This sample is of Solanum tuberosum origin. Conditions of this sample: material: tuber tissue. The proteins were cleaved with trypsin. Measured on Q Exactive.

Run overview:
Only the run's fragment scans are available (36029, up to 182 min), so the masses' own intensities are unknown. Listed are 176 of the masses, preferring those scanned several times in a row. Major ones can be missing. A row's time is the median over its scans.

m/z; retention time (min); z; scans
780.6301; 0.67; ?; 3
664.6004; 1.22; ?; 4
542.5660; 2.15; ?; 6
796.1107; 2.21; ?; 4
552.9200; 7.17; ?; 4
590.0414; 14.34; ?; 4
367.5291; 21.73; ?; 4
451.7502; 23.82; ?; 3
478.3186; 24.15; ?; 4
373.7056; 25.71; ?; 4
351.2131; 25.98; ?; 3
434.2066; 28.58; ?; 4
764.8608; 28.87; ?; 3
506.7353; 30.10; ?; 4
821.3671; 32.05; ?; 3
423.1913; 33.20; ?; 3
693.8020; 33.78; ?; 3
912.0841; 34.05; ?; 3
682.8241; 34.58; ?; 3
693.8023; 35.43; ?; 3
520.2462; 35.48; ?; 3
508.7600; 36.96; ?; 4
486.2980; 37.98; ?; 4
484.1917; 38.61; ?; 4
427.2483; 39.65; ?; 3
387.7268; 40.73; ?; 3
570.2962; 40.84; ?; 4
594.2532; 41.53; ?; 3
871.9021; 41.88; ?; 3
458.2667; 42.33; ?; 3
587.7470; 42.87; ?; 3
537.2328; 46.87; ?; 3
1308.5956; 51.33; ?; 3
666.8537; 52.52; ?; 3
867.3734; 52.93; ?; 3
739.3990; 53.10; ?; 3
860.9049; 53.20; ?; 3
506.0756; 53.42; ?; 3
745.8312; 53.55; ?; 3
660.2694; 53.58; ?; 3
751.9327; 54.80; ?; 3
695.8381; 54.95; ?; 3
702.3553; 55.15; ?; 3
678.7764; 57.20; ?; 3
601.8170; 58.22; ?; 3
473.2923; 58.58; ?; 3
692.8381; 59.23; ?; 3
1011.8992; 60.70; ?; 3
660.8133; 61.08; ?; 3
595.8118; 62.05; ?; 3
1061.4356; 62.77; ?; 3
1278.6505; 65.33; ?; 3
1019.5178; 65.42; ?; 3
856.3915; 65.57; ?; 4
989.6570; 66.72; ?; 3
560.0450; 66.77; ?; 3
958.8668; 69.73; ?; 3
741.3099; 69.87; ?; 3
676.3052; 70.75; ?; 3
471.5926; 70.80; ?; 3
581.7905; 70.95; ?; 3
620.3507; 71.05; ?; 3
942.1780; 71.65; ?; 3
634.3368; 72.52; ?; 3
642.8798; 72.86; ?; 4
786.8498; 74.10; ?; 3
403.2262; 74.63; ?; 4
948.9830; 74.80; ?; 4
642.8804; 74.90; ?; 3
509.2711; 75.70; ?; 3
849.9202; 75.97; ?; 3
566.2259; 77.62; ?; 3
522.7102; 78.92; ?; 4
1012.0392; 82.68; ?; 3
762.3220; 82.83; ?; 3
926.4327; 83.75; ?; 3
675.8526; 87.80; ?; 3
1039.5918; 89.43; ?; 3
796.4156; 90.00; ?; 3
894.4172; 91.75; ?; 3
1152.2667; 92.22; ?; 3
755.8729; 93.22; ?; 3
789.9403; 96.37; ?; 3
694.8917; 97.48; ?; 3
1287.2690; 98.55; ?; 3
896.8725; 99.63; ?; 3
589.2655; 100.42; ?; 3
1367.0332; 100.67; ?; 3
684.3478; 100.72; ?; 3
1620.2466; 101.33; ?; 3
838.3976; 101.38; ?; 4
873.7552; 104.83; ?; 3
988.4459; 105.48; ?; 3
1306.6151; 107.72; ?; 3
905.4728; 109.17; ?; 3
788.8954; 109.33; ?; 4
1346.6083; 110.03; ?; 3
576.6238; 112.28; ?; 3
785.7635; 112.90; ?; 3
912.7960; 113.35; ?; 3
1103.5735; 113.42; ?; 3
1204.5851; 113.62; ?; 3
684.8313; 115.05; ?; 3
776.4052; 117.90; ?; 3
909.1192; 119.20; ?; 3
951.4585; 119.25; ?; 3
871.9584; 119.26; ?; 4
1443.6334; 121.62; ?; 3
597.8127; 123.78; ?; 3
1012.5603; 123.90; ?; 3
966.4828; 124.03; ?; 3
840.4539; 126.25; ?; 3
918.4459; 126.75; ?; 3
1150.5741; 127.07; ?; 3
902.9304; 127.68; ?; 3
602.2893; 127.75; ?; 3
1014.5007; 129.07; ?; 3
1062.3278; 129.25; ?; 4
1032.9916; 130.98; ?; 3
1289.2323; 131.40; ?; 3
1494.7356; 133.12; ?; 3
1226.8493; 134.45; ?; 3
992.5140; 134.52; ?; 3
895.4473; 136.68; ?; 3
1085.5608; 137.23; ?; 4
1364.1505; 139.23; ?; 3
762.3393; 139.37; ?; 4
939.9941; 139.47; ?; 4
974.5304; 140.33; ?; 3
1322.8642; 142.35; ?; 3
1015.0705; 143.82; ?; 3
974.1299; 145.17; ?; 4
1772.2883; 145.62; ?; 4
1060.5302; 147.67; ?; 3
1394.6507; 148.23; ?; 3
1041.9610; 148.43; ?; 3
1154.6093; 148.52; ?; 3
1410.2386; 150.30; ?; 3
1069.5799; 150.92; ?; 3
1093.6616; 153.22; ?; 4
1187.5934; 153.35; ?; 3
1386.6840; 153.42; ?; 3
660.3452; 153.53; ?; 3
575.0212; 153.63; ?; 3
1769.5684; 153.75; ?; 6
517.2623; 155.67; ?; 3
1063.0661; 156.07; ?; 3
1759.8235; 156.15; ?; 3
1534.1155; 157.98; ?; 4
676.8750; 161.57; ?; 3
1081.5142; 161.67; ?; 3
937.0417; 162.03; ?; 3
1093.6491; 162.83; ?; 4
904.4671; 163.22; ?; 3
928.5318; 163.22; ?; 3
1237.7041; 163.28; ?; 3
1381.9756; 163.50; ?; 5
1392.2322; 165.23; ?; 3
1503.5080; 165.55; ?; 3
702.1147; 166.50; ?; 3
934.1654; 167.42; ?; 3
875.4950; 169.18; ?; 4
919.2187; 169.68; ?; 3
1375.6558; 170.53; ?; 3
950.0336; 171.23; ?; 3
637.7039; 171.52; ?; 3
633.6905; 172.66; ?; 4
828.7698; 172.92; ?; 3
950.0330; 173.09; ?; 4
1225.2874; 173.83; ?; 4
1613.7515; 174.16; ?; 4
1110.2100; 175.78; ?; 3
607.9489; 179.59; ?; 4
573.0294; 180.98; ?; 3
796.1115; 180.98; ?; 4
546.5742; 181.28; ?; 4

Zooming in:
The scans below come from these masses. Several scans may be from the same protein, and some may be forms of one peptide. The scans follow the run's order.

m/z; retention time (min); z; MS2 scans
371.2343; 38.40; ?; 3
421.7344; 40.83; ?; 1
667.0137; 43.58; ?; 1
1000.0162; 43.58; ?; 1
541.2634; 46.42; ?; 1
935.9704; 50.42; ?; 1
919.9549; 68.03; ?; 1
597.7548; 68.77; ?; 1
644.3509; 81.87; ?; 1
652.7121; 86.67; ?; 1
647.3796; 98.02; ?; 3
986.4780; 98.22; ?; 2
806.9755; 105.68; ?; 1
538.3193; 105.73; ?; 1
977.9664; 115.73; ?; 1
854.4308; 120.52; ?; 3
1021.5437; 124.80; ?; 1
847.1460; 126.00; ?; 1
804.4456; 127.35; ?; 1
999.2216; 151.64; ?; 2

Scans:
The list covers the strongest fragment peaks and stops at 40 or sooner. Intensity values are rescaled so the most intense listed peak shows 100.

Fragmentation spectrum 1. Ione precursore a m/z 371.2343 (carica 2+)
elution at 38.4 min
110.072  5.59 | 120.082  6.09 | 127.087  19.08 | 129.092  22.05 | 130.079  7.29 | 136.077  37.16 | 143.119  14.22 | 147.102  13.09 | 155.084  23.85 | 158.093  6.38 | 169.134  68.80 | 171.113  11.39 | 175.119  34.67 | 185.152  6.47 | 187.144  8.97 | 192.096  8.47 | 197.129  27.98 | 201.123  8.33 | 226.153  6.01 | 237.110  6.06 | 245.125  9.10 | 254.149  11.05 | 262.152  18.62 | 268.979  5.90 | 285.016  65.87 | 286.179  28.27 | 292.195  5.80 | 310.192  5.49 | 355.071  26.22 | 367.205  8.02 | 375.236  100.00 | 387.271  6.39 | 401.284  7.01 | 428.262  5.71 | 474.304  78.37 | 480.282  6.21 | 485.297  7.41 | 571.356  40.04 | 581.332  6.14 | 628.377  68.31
Marked peaks:
  175.119 y(1)
  262.152 y(2)
  375.236 y(3)
  474.304 y(4)
  571.356 y(5)
  286.179 y(5)²⁺
  628.377 y(6)
  171.113 b(2)
  158.093 y(1)-NH3
  245.125 y(2)-NH3
  143.119 a(2)
  169.134 internal PV-CO
  197.129 internal PV
  201.123 internal IS
  254.149 internal GPV
Top candidate: LGPVISR (confidence 99%)
Protein: Aminoaldehyde dehydrogenase 2 (LOC102581509, M1CA90)

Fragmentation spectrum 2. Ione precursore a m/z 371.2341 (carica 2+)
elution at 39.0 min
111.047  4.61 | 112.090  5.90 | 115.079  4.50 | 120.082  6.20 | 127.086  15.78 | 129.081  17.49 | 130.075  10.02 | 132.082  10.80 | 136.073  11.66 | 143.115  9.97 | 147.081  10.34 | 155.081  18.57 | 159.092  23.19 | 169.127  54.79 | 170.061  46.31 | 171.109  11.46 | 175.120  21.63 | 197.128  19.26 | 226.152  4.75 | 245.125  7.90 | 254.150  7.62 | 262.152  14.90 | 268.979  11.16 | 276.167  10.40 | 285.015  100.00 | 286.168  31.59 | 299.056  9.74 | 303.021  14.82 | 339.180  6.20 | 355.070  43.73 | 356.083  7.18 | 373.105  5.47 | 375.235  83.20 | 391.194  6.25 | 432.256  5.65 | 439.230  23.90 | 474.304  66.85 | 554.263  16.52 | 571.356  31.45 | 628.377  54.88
Same precursor as scan 1. The peaks in common include that scan's y(1), y(2), y(3), y(4), y(5) and y(6).
Marked peaks:
  175.120 y(1)
  262.152 y(2)
  375.235 y(3)
  474.304 y(4)
  571.356 y(5)
  628.377 y(6)
  245.125 y(2)-NH3
  254.150 internal GPV
Top candidate: LGPVISR (confidence 99%)
Protein: Aminoaldehyde dehydrogenase 2 (LOC102581509, M1CA90)

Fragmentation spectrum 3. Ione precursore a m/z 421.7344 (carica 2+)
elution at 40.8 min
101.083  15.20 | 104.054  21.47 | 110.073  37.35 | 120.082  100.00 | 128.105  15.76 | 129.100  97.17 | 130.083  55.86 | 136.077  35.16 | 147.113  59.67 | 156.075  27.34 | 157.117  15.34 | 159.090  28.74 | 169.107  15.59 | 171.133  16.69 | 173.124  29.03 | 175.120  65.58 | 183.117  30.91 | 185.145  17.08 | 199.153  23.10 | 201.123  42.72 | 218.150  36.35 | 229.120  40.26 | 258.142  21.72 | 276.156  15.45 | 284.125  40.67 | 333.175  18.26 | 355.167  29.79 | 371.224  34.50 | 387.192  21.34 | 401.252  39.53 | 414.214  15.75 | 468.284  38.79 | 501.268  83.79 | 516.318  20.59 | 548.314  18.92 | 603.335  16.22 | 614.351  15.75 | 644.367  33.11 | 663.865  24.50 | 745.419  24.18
Marked peaks:
  147.113 y(1)
  218.150 y(2)
  333.175 y(3)
  501.268 y(5)
  614.351 y(6)
  229.120 b(2)
  387.192 y(4)-NH3
  201.123 a(2)
  284.125 internal PAD
Top candidate: LDIPADAK (confidence 99%)
Protein: Adenylosuccinate lyase (KY290_030658, A0ABQ7U788)

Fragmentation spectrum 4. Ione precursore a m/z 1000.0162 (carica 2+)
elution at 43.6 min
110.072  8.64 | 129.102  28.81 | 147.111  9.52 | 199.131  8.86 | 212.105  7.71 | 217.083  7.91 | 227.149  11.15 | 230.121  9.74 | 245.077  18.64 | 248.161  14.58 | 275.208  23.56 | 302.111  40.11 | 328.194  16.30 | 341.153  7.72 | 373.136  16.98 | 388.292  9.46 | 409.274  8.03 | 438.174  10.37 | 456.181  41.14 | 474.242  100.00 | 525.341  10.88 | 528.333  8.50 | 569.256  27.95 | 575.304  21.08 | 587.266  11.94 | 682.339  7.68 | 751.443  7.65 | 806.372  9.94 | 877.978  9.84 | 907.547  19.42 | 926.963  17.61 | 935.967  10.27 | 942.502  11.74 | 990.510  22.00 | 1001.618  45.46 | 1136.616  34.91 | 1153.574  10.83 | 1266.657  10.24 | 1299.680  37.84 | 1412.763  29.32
Marked peaks:
  147.111 y(1)
  275.208 y(2)
  388.292 y(3)
  751.443 y(6)
  907.547 y(7)
  1136.616 y(10)
  1299.680 y(11)
  1412.763 y(12)
  877.978 y(16)²⁺
  942.502 y(17)²⁺
  245.077 b(2)
  373.136 b(4)
  587.266 b(6)
  806.372 b(15)²⁺
  926.963 b(17)²⁺
  129.102 y(1)-H2O
  569.256 b(6)-H2O
  682.339 b(7)-H2O
  217.083 a(2)
  110.072 imm. H
Top candidate: DEGATILYGGDRPEHLKK (confidence 99%)
Protein: Aminoaldehyde dehydrogenase 2 (LOC102581509, M1CA90)

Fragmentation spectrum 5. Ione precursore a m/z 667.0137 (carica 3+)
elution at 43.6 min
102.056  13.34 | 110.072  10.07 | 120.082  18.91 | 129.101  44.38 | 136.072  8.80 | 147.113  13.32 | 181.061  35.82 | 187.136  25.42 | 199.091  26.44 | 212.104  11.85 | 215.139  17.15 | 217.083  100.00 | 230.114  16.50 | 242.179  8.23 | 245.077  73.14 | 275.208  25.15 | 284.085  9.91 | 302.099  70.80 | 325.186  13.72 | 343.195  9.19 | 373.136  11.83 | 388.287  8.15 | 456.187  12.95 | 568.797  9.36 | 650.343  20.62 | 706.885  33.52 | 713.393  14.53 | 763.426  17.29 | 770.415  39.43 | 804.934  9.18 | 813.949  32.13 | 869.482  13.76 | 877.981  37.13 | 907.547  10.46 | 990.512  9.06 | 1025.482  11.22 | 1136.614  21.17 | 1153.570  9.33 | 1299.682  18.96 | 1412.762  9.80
Same neutral mass as scan 4, in a different charge state and at about the same time. Recurring here: that scan's y(1), y(2), y(3), y(7), y(10), y(11), y(12) and y(16)²⁺.
Marked peaks:
  147.113 y(1)
  275.208 y(2)
  388.287 y(3)
  907.547 y(7)
  1136.614 y(10)
  1299.682 y(11)
  650.343 y(11)²⁺
  1412.762 y(12)
  706.885 y(12)²⁺
  763.426 y(13)²⁺
  813.949 y(14)²⁺
  877.981 y(16)²⁺
  245.077 b(2)
  302.099 b(3)
  373.136 b(4)
  129.101 y(1)-H2O
  284.085 b(3)-H2O
  217.083 a(2)
  212.104 internal GAT-H2O
  215.139 internal TI
  230.114 internal GAT
  343.195 internal GATI
  102.056 imm. E
  110.072 imm. H
Top candidate: DEGATILYGGDRPEHLKK (confidence 99%)
Protein: Aminoaldehyde dehydrogenase 2 (LOC102581509, M1CA90)

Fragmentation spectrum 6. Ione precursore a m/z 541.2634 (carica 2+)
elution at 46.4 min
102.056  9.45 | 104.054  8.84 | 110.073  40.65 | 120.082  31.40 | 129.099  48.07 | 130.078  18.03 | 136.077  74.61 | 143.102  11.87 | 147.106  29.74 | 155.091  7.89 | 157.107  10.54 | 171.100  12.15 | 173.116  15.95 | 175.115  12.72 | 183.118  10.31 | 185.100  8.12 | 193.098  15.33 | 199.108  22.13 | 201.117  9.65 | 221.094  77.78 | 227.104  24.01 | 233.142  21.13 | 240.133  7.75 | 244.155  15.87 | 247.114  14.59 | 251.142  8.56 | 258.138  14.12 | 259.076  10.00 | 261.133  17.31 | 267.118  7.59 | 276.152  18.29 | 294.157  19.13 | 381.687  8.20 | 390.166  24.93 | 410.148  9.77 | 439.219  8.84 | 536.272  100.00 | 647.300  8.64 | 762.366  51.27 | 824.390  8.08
Marked peaks:
  276.152 y(2)
  439.219 y(3)
  536.272 y(4)
  762.366 y(6)
  381.687 y(6)²⁺
  221.094 b(2)
  647.300 y(5)-H2O
  193.098 a(2)
  199.108 internal PE-CO
  227.104 internal PE
  390.166 internal EPY
  102.056 imm. E
  136.077 imm. Y
Top candidate: YGVPEPYEK (confidence 99%)
Protein: Adenylosuccinate lyase (KY290_030658, A0ABQ7U788)

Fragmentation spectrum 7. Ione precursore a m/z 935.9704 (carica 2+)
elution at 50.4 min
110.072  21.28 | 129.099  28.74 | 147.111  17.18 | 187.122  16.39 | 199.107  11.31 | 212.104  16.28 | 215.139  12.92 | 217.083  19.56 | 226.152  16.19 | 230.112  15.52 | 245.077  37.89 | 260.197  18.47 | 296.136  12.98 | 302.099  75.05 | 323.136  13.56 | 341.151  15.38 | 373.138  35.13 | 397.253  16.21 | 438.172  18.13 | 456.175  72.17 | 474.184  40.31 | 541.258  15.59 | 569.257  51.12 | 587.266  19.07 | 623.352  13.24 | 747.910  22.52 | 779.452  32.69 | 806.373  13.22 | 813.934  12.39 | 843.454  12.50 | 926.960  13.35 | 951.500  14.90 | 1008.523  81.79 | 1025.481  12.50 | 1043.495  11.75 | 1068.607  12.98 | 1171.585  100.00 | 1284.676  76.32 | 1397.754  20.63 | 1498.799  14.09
Compared with scan 4, the neutral mass is about 128.09 Da lighter. Shared peaks include that scan's b(2), b(4), b(6), b(15)²⁺ and y(1). Shifted by that mass: scan 4's y(3) to 260.197 (y(2) here), y(6) to 623.352 (y(5) here), y(7) to 779.452 (y(6) here), y(10) to 1008.523 (y(9) here), y(11) to 1171.585 (y(10) here).
Marked peaks:
  147.111 y(1)
  260.197 y(2)
  397.253 y(3)
  623.352 y(5)
  779.452 y(6)
  951.500 y(8)
  1008.523 y(9)
  1171.585 y(10)
  1284.676 y(11)
  1397.754 y(12)
  1498.799 y(13)
  813.934 y(15)²⁺
  245.077 b(2)
  302.099 b(3)
  373.138 b(4)
  474.184 b(5)
  587.266 b(6)
  806.373 b(15)²⁺
  456.175 b(5)-H2O
  569.257 b(6)-H2O
  217.083 a(2)
  926.960 prec-H2O²⁺
  212.104 internal GAT-H2O
  215.139 internal TI
  230.112 internal GAT
  110.072 imm. H
Top candidate: DEGATILYGGDRPEHLK (confidence 99%)
Protein: Aminoaldehyde dehydrogenase 2 (LOC102581509, M1CA90)

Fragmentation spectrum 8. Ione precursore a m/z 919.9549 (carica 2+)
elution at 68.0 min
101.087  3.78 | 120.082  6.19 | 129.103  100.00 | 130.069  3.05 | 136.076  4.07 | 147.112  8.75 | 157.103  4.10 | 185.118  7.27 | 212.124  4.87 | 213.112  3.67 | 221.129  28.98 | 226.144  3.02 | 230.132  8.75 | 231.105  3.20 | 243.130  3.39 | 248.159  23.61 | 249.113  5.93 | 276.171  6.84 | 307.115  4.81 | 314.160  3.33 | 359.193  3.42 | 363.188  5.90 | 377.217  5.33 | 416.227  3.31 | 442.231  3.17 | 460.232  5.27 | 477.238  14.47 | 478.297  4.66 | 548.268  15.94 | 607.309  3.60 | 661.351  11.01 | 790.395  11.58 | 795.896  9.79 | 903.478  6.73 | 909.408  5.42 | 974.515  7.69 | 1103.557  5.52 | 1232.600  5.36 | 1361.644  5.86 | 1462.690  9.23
Marked peaks:
  147.112 y(1)
  248.159 y(2)
  363.188 y(3)
  548.268 y(5)
  661.351 y(6)
  790.395 y(7)
  903.478 y(8)
  974.515 y(9)
  1103.557 y(10)
  1232.600 y(11)
  1361.644 y(12)
  1462.690 y(13)
  795.896 y(14)²⁺
  377.217 b(3)
  607.309 b(5)
  129.103 y(1)-H2O
  221.129 a(2)
  276.171 internal FK
  359.193 internal KTE
  120.082 imm. F
Top candidate: TFKTEEEAIELANDTK (confidence 99%)
Protein: Aminoaldehyde dehydrogenase 2 (LOC102581509, M1CA90)

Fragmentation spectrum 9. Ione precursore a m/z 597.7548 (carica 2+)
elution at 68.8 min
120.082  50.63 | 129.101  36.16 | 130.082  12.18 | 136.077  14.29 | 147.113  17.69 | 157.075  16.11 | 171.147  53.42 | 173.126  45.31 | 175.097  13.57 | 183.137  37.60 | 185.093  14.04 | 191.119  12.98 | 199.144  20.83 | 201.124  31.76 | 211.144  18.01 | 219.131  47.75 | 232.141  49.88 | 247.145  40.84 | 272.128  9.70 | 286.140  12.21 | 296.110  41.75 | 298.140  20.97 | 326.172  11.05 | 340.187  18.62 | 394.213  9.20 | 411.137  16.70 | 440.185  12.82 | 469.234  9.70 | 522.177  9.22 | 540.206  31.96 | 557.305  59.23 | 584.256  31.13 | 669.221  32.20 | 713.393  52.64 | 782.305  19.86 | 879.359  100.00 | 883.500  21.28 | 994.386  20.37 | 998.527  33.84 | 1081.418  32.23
Marked peaks:
  147.113 y(1)
  296.110 y(2)
  411.137 y(3)
  669.221 y(5)
  782.305 y(6)
  879.359 y(7)
  440.185 y(7)²⁺
  994.386 y(8)
  1081.418 y(9)
  201.124 b(2)
  129.101 y(1)-H2O
  298.140 b(3)-H2O
  326.172 internal DPL
  340.187 internal PLE
  584.256 internal PLEED
Top candidate: ISDPLEEDC(+45.99)K (confidence 99%)
Protein: Aminoaldehyde dehydrogenase 2 (LOC102581509, M1CA90)

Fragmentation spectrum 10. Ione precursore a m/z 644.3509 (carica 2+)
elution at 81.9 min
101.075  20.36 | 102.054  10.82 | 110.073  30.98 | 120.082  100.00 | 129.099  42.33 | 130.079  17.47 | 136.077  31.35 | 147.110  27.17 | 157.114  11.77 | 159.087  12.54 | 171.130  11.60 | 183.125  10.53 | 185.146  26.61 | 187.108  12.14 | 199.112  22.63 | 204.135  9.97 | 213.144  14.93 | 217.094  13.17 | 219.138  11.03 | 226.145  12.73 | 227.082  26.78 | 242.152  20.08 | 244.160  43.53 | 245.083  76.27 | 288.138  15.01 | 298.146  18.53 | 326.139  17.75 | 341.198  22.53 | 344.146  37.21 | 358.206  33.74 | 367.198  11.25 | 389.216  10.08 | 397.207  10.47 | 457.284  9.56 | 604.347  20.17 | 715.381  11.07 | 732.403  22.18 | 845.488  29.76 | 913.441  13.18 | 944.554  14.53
Marked peaks:
  358.206 y(3)
  457.284 y(4)
  604.347 y(5)
  732.403 y(6)
  845.488 y(7)
  944.554 y(8)
  344.146 b(3)
  715.381 y(6)-NH3
  326.139 b(3)-H2O
  102.054 a(1)
  389.216 internal IQF
  120.082 imm. F
Top candidate: EDVVIQFVNPK (confidence 99%)
Protein: Nascent polypeptide-associated complex subunit beta (KY290_030826, A0ABQ7U984)

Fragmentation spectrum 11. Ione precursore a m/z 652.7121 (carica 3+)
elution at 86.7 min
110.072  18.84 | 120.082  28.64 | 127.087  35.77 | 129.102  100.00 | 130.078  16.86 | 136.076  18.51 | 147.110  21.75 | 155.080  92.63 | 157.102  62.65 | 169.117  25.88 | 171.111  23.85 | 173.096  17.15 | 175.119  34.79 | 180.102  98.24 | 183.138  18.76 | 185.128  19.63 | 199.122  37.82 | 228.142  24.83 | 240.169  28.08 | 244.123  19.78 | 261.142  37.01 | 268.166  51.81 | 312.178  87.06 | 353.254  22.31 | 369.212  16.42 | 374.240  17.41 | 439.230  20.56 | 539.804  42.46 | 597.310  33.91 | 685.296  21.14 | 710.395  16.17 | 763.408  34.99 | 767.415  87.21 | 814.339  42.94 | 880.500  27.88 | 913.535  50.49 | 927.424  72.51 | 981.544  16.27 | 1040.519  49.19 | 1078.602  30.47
Marked peaks:
  147.110 y(1)
  374.240 y(4)
  913.535 y(9)
  129.102 y(1)-H2O
  369.212 b(4)-CH4SO
Top candidate: IM(+15.99)TAAAQLVKPVTLELGGK (confidence 60%)
Protein: Aminoaldehyde dehydrogenase 2 (LOC102581509, M1CA90), if the peptide is right

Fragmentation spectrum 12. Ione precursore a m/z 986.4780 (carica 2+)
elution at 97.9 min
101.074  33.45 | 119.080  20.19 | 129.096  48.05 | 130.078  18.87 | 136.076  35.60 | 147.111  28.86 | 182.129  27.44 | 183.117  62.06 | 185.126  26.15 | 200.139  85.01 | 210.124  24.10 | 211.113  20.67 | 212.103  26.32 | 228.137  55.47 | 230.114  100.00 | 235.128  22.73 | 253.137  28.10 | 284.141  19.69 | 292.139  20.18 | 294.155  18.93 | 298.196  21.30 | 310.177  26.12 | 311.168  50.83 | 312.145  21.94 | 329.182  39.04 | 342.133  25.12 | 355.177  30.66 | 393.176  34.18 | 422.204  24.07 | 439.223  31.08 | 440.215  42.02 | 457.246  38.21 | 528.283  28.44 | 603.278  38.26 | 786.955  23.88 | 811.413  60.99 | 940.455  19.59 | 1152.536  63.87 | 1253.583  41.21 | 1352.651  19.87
Marked peaks:
  147.111 y(1)
  310.177 y(2)
  528.283 y(4)
  811.413 y(6)
  940.455 y(7)
  1152.536 y(9)
  1253.583 y(10)
  1352.651 y(11)
  228.137 b(2)
  329.182 b(3)
  210.124 b(2)-H2O
  311.168 b(3)-H2O
  440.215 b(4)-NH3
  603.278 b(5)-NH3
  200.139 a(2)
  212.103 internal TQ-H2O
  230.114 internal TQ
  284.141 internal PW
  355.177 internal PWA
  393.176 internal TQY
  136.076 imm. Y
Top candidate: QVTQYVTPDEPWAFYK (confidence 99%)
Protein: Aminoaldehyde dehydrogenase 2 (LOC102581509, M1CA90)

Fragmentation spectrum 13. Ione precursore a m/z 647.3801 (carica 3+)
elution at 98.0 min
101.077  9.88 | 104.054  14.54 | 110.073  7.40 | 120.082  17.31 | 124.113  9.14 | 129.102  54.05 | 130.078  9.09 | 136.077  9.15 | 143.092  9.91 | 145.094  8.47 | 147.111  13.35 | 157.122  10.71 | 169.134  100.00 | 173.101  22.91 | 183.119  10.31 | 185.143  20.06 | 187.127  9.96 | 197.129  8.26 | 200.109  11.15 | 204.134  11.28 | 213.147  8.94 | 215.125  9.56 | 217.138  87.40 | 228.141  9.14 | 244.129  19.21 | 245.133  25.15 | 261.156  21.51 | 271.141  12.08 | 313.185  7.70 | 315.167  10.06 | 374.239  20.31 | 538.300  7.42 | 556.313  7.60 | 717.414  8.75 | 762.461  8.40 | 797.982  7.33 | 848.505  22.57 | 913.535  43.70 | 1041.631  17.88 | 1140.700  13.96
Marked peaks:
  147.111 y(1)
  204.134 y(2)
  261.156 y(3)
  374.239 y(4)
  717.414 y(7)
  913.535 y(9)
  1041.631 y(10)
  1140.700 y(11)
  762.461 y(15)²⁺
  797.982 y(16)²⁺
  848.505 y(17)²⁺
  245.133 b(2)
  129.102 y(1)-H2O
  244.129 y(3)-NH3
  217.138 a(2)
  169.134 internal PV-CO
  197.129 internal PV
  271.141 internal AAQ
  313.185 internal AQL
  315.167 internal TAAA
  104.054 imm. M
Top candidate: IMTAAAQLVKPVTLELGGK (confidence 99%)
Protein: Aminoaldehyde dehydrogenase 2 (LOC102581509, M1CA90)

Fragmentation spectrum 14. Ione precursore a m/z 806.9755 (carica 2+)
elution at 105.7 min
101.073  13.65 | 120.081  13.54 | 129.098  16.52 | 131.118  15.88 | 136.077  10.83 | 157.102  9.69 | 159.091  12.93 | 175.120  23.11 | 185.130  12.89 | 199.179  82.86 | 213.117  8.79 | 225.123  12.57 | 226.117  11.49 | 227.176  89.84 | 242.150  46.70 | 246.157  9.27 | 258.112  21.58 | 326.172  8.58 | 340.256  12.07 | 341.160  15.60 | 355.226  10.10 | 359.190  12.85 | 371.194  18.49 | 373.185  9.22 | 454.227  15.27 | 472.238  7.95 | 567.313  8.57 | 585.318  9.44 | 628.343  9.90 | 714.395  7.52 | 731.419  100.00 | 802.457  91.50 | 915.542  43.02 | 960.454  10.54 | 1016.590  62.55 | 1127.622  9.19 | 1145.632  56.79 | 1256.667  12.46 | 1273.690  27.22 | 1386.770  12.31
Marked peaks:
  175.120 y(1)
  246.157 y(2)
  731.419 y(6)
  802.457 y(7)
  915.542 y(8)
  1016.590 y(9)
  1145.632 y(10)
  1273.690 y(11)
  1386.770 y(12)
  227.176 b(2)
  340.256 b(3)
  714.395 y(6)-NH3
  1127.622 y(10)-H2O
  1256.667 y(11)-NH3
  628.343 y(11)-H2O²⁺
  199.179 a(2)
  185.130 internal IA
  226.117 internal PQ
  242.150 internal IQ
  371.194 internal IQE
  373.185 internal PQF
  472.238 internal IQET
  120.081 imm. F
Top candidate: LIIQETIAPQFLAR (confidence 99%)
Protein: Aminoaldehyde dehydrogenase 2 (LOC102581509, M1CA90)

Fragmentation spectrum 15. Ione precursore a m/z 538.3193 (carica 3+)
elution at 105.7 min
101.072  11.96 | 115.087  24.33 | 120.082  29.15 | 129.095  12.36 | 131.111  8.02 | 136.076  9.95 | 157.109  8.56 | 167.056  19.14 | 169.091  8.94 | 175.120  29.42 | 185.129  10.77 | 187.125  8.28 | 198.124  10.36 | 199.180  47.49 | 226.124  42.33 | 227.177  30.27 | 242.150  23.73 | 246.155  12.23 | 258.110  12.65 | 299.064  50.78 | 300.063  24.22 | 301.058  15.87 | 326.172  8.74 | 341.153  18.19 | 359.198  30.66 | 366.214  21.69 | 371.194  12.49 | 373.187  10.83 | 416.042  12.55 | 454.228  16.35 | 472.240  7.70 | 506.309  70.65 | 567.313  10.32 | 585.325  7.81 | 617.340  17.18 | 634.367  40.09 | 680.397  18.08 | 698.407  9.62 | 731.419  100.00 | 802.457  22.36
The same neutral mass as scan 14, at another charge and at about the same time. The peaks in common include that scan's b(2), y(1), y(2), y(6) and y(7).
Marked peaks:
  175.120 y(1)
  246.155 y(2)
  506.309 y(4)
  634.367 y(5)
  731.419 y(6)
  366.214 y(6)²⁺
  802.457 y(7)
  227.177 b(2)
  698.407 b(6)
  157.109 y(1)-H2O
  617.340 y(5)-NH3
  680.397 b(6)-H2O
  199.180 a(2)
  185.129 internal IA
  242.150 internal IQ
  258.110 internal QE
  371.194 internal IQE
  373.187 internal PQF
  472.240 internal IQET
  101.072 imm. Q
  120.082 imm. F
Top candidate: LIIQETIAPQFLAR (confidence 99%)
Protein: Aminoaldehyde dehydrogenase 2 (LOC102581509, M1CA90)

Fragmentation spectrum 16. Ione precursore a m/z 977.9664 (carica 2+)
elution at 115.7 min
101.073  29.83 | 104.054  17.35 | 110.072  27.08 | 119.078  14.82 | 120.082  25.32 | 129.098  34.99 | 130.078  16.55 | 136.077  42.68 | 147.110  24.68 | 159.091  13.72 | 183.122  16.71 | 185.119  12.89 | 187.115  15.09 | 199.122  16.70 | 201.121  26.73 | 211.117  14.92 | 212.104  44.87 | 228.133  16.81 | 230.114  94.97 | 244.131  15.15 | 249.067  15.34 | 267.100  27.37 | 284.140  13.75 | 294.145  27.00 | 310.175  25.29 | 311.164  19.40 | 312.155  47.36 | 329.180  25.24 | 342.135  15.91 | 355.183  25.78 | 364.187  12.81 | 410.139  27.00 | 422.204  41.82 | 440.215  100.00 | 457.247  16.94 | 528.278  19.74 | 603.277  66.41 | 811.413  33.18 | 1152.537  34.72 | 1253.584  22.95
Against scan 12, this peptide measures about 17.02 Da lighter. Shared peaks include scan 12's y(2), y(4), y(6), y(9) and y(10). Shifted by that mass: that scan's b(3) to 312.155.
Marked peaks:
  310.175 y(2)
  457.247 y(3)
  528.278 y(4)
  811.413 y(6)
  1152.537 y(9)
  1253.584 y(10)
  312.155 b(3)
  440.215 b(4)
  603.277 b(5)
  294.145 b(3)-H2O
  422.204 b(4)-H2O
  212.104 internal TQ-H2O
  230.114 internal TQ
  284.140 internal PW
  329.180 internal VTQ
  364.187 internal YVT
  120.082 imm. F
  136.077 imm. Y
  159.091 imm. W
Top candidate: (-17.03)-QVTQYVTPDEPWAFYK (confidence 99%)
Protein: Aminoaldehyde dehydrogenase 2 (LOC102581509, M1CA90)

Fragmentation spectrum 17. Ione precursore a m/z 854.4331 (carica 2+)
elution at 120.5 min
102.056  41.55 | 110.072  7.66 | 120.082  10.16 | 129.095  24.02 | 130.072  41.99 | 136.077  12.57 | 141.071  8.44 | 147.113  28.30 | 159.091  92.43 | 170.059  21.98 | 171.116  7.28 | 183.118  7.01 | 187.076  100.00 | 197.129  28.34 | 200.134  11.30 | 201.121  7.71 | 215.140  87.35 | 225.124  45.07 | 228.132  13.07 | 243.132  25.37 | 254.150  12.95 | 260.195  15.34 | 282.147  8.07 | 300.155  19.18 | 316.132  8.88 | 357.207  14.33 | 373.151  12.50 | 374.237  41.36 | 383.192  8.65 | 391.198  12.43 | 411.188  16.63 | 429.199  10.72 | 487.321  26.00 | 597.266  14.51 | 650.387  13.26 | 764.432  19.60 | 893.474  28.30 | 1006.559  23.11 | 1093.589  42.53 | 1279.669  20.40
Marked peaks:
  147.113 y(1)
  260.195 y(2)
  374.237 y(3)
  487.321 y(4)
  650.387 y(5)
  764.432 y(6)
  893.474 y(7)
  1006.559 y(8)
  1093.589 y(9)
  1279.669 y(10)
  243.132 b(2)
  300.155 b(3)
  429.199 b(4)
  225.124 b(2)-H2O
  282.147 b(3)-H2O
  411.188 b(4)-H2O
  597.266 b(5)-H2O
  102.056 a(1)
  215.140 a(2)
  228.132 internal LN
  316.132 internal EW
  373.151 internal GEW
  391.198 internal NYL
  136.077 imm. Y
  159.091 imm. W
Top candidate: ELGEWSLENYLNIK (confidence 99%)
Protein: Aminoaldehyde dehydrogenase 2 (LOC102581509, M1CA90)

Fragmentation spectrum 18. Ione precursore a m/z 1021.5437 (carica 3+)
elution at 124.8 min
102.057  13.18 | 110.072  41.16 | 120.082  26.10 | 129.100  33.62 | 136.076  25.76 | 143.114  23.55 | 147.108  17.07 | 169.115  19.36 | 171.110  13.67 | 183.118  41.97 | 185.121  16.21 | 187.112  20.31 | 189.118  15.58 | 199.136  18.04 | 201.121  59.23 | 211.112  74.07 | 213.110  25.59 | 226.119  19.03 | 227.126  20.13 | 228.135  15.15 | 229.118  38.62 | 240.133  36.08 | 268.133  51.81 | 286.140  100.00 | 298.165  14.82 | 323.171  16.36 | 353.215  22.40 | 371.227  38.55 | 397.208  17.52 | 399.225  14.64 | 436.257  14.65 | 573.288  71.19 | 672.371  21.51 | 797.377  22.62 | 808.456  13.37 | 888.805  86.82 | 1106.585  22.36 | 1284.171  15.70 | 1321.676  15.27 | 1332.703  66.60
Marked peaks:
  573.288 y(5)
  797.377 y(7)
  1106.585 y(10)
  1321.676 y(13)
  1284.171 y(26)²⁺
  1332.703 y(27)²⁺
  229.118 b(2)
  286.140 b(3)
  399.225 b(4)
  268.133 b(3)-H2O
  102.057 a(1)
  201.121 a(2)
  371.227 a(4)
  226.119 internal PGA
  228.135 internal GLG
  323.171 internal PPGA
  436.257 internal PPGAL
  110.072 imm. H
Top candidate: EVGLPPGALSILTGLGHEAGSPLVSHPDVDK (confidence 90%)
Protein: Aminoaldehyde dehydrogenase 2 (LOC102581509, M1CA90)

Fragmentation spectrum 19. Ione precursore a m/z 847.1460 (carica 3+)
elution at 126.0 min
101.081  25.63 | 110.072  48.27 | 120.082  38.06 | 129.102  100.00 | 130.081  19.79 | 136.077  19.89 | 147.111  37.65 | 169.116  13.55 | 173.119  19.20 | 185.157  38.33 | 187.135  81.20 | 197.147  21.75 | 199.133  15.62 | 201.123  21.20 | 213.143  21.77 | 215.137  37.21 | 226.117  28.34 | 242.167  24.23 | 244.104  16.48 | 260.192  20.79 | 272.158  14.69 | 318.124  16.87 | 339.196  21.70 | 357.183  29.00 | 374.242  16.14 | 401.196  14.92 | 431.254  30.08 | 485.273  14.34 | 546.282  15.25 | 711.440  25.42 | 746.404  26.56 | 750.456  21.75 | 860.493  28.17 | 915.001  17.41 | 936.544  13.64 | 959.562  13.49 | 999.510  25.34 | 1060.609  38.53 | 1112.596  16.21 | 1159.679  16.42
Marked peaks:
  147.111 y(1)
  260.192 y(2)
  374.242 y(3)
  999.510 y(9)
  1112.596 y(10)
  915.001 y(16)²⁺
  485.273 b(4)
  711.440 b(6)
  936.544 b(8)
  129.102 y(1)-H2O
  110.072 imm. H
Top candidate: KLQDILPQIIHQLGPDNLENLK (confidence 90%)
Protein: Nascent polypeptide-associated complex subunit beta (KY290_030826, A0ABQ7U984)

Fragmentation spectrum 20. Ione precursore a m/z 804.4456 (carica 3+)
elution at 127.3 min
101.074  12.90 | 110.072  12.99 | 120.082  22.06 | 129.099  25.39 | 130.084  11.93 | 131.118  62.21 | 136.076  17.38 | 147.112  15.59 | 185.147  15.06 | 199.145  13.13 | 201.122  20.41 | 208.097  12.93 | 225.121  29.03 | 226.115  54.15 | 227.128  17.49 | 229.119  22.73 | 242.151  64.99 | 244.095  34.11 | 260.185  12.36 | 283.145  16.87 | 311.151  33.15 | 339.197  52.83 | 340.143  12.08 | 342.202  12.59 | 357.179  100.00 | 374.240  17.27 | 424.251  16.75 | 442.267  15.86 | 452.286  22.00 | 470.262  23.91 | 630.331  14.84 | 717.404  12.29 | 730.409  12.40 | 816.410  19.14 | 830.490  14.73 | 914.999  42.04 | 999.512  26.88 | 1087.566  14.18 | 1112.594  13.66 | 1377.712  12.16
Compared with scan 19, the neutral mass is about 128.10 Da lighter. Shared peaks include scan 19's y(1), y(3), y(9), y(10) and y(16)²⁺. Shifted by that mass: that scan's b(4) to 357.179 (b(3) here).
Marked peaks:
  147.112 y(1)
  374.240 y(3)
  730.409 y(6)
  999.512 y(9)
  1112.594 y(10)
  1377.712 y(12)
  914.999 y(16)²⁺
  242.151 b(2)
  357.179 b(3)
  470.262 b(4)
  130.084 y(1)-NH3
  225.121 b(2)-NH3
  442.267 a(4)
  342.202 internal DIL
  452.286 internal ILPQ
  717.404 internal PQIIHQ
  110.072 imm. H
Top candidate: LQDILPQIIHQLGPDNLENLK (confidence 99%)
Protein: Nascent polypeptide-associated complex subunit beta (KY290_030826, A0ABQ7U984)

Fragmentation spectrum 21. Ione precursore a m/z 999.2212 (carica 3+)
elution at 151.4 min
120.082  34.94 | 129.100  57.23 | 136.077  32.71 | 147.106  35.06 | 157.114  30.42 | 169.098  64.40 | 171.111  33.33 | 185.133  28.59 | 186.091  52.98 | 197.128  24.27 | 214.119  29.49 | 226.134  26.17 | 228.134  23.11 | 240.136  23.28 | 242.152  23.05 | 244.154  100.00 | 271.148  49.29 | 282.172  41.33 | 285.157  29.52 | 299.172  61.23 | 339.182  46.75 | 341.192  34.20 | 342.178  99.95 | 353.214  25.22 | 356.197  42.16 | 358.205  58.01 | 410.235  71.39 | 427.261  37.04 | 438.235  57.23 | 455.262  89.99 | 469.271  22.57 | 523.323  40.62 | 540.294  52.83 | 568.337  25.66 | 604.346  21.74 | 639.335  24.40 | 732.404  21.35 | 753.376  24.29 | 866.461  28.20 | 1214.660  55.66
Compared with scan 10, this peptide measures about 1707.95 Da heavier. Shared peaks include that scan's y(3), y(5) and y(6).
Marked peaks:
  358.205 y(3)
  604.346 y(5)
  732.404 y(6)
  1214.660 y(21)²⁺
  171.111 b(2)
  455.262 b(5)
  438.235 b(5)-NH3
  285.157 internal VNA
  299.172 internal NAI
  342.178 internal GVNA
  639.335 internal PAIEEV
  120.082 imm. F
Top candidate: IGVNAIPAIEEVNIFKEDVVIQFVNPK (confidence 60%)
Protein: Nascent polypeptide-associated complex subunit beta (KY290_030826, A0ABQ7U984), if the peptide is right

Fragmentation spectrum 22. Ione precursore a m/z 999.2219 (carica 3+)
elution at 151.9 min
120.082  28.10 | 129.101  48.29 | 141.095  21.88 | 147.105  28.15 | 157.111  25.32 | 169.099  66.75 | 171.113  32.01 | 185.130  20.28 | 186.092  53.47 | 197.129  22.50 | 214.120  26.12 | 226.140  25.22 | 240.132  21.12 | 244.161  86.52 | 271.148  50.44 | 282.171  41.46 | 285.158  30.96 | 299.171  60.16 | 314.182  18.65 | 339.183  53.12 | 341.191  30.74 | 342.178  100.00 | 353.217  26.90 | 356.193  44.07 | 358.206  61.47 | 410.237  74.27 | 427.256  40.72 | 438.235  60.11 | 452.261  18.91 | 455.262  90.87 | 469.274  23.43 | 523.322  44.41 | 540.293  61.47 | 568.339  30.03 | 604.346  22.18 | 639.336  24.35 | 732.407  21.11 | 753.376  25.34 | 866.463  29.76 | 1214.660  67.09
Against scan 10, this peptide measures about 1707.96 Da heavier. Recurring here: scan 10's y(3), y(5) and y(6).
Marked peaks:
  244.161 y(2)
  358.206 y(3)
  604.346 y(5)
  732.407 y(6)
  1214.660 y(21)²⁺
  171.113 b(2)
  455.262 b(5)
  568.339 b(6)
  129.101 y(1)-H2O
  438.235 b(5)-NH3
  285.158 internal VNA
  299.171 internal NAI
  342.178 internal GVNA
  353.217 internal AIPA
  427.256 internal DVVI
  639.336 internal PAIEEV
  120.082 imm. F
Top candidate: IGVNAIPAIEEVNIFKEDVVIQFVNPK (confidence 90%)
Protein: Nascent polypeptide-associated complex subunit beta (KY290_030826, A0ABQ7U984)

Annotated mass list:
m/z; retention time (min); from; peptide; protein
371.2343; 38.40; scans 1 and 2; LGPVISR; Aminoaldehyde dehydrogenase 2 (M1CA90)
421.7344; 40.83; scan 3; LDIPADAK; Adenylosuccinate lyase (A0ABQ7U788)
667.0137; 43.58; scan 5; DEGATILYGGDRPEHLKK; Aminoaldehyde dehydrogenase 2 (M1CA90)
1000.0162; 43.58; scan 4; DEGATILYGGDRPEHLKK; Aminoaldehyde dehydrogenase 2 (M1CA90)
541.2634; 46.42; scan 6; YGVPEPYEK; Adenylosuccinate lyase (A0ABQ7U788)
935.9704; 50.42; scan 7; DEGATILYGGDRPEHLK; Aminoaldehyde dehydrogenase 2 (M1CA90)
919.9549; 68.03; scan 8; TFKTEEEAIELANDTK; Aminoaldehyde dehydrogenase 2 (M1CA90)
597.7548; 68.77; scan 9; ISDPLEEDC(+45.99)K; Aminoaldehyde dehydrogenase 2 (M1CA90)
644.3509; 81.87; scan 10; EDVVIQFVNPK; Nascent polypeptide-associated complex subunit beta (A0ABQ7U984)
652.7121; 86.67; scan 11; IM(+15.99)TAAAQLVKPVTLELGGK (uncertain); Aminoaldehyde dehydrogenase 2 (M1CA90), if the peptide is right
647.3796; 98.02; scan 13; IMTAAAQLVKPVTLELGGK; Aminoaldehyde dehydrogenase 2 (M1CA90)
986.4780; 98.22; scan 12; QVTQYVTPDEPWAFYK; Aminoaldehyde dehydrogenase 2 (M1CA90)
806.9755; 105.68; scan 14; LIIQETIAPQFLAR; Aminoaldehyde dehydrogenase 2 (M1CA90)
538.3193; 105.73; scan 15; LIIQETIAPQFLAR; Aminoaldehyde dehydrogenase 2 (M1CA90)
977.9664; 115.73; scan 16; (-17.03)-QVTQYVTPDEPWAFYK; Aminoaldehyde dehydrogenase 2 (M1CA90)
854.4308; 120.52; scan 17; ELGEWSLENYLNIK; Aminoaldehyde dehydrogenase 2 (M1CA90)
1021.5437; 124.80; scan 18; EVGLPPGALSILTGLGHEAGSPLVSHPDVDK; Aminoaldehyde dehydrogenase 2 (M1CA90)
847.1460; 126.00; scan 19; KLQDILPQIIHQLGPDNLENLK; Nascent polypeptide-associated complex subunit beta (A0ABQ7U984)
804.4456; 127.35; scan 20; LQDILPQIIHQLGPDNLENLK; Nascent polypeptide-associated complex subunit beta (A0ABQ7U984)
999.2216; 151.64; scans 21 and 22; IGVNAIPAIEEVNIFKEDVVIQFVNPK; Nascent polypeptide-associated complex subunit beta (A0ABQ7U984)

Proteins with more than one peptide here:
- Scans 1, 2, 4, 5, 7, 8, 9, 12, 13, 14, 15, 16, 17 and 18: 10 peptides of Aminoaldehyde dehydrogenase 2 (LOC102581509, M1CA90). These scans cover residues 203-233, 246-264, 301-314, 324-340, 355-372, 404-419 and 471-500 of its 505 residues. Scan 11 may belong here too.
- Scans 3 and 6: 2 peptides of Adenylosuccinate lyase (KY290_030658, A0ABQ7U788). These scans cover residues 472-480 and 502-509 of its 545 residues.
- Scans 10, 19, 20 and 22: 4 peptides of Nascent polypeptide-associated complex subunit beta (KY290_030826, A0ABQ7U984). These scans cover residues 146-172 and 192-213 of its 262 residues. Scan 21 may belong here too.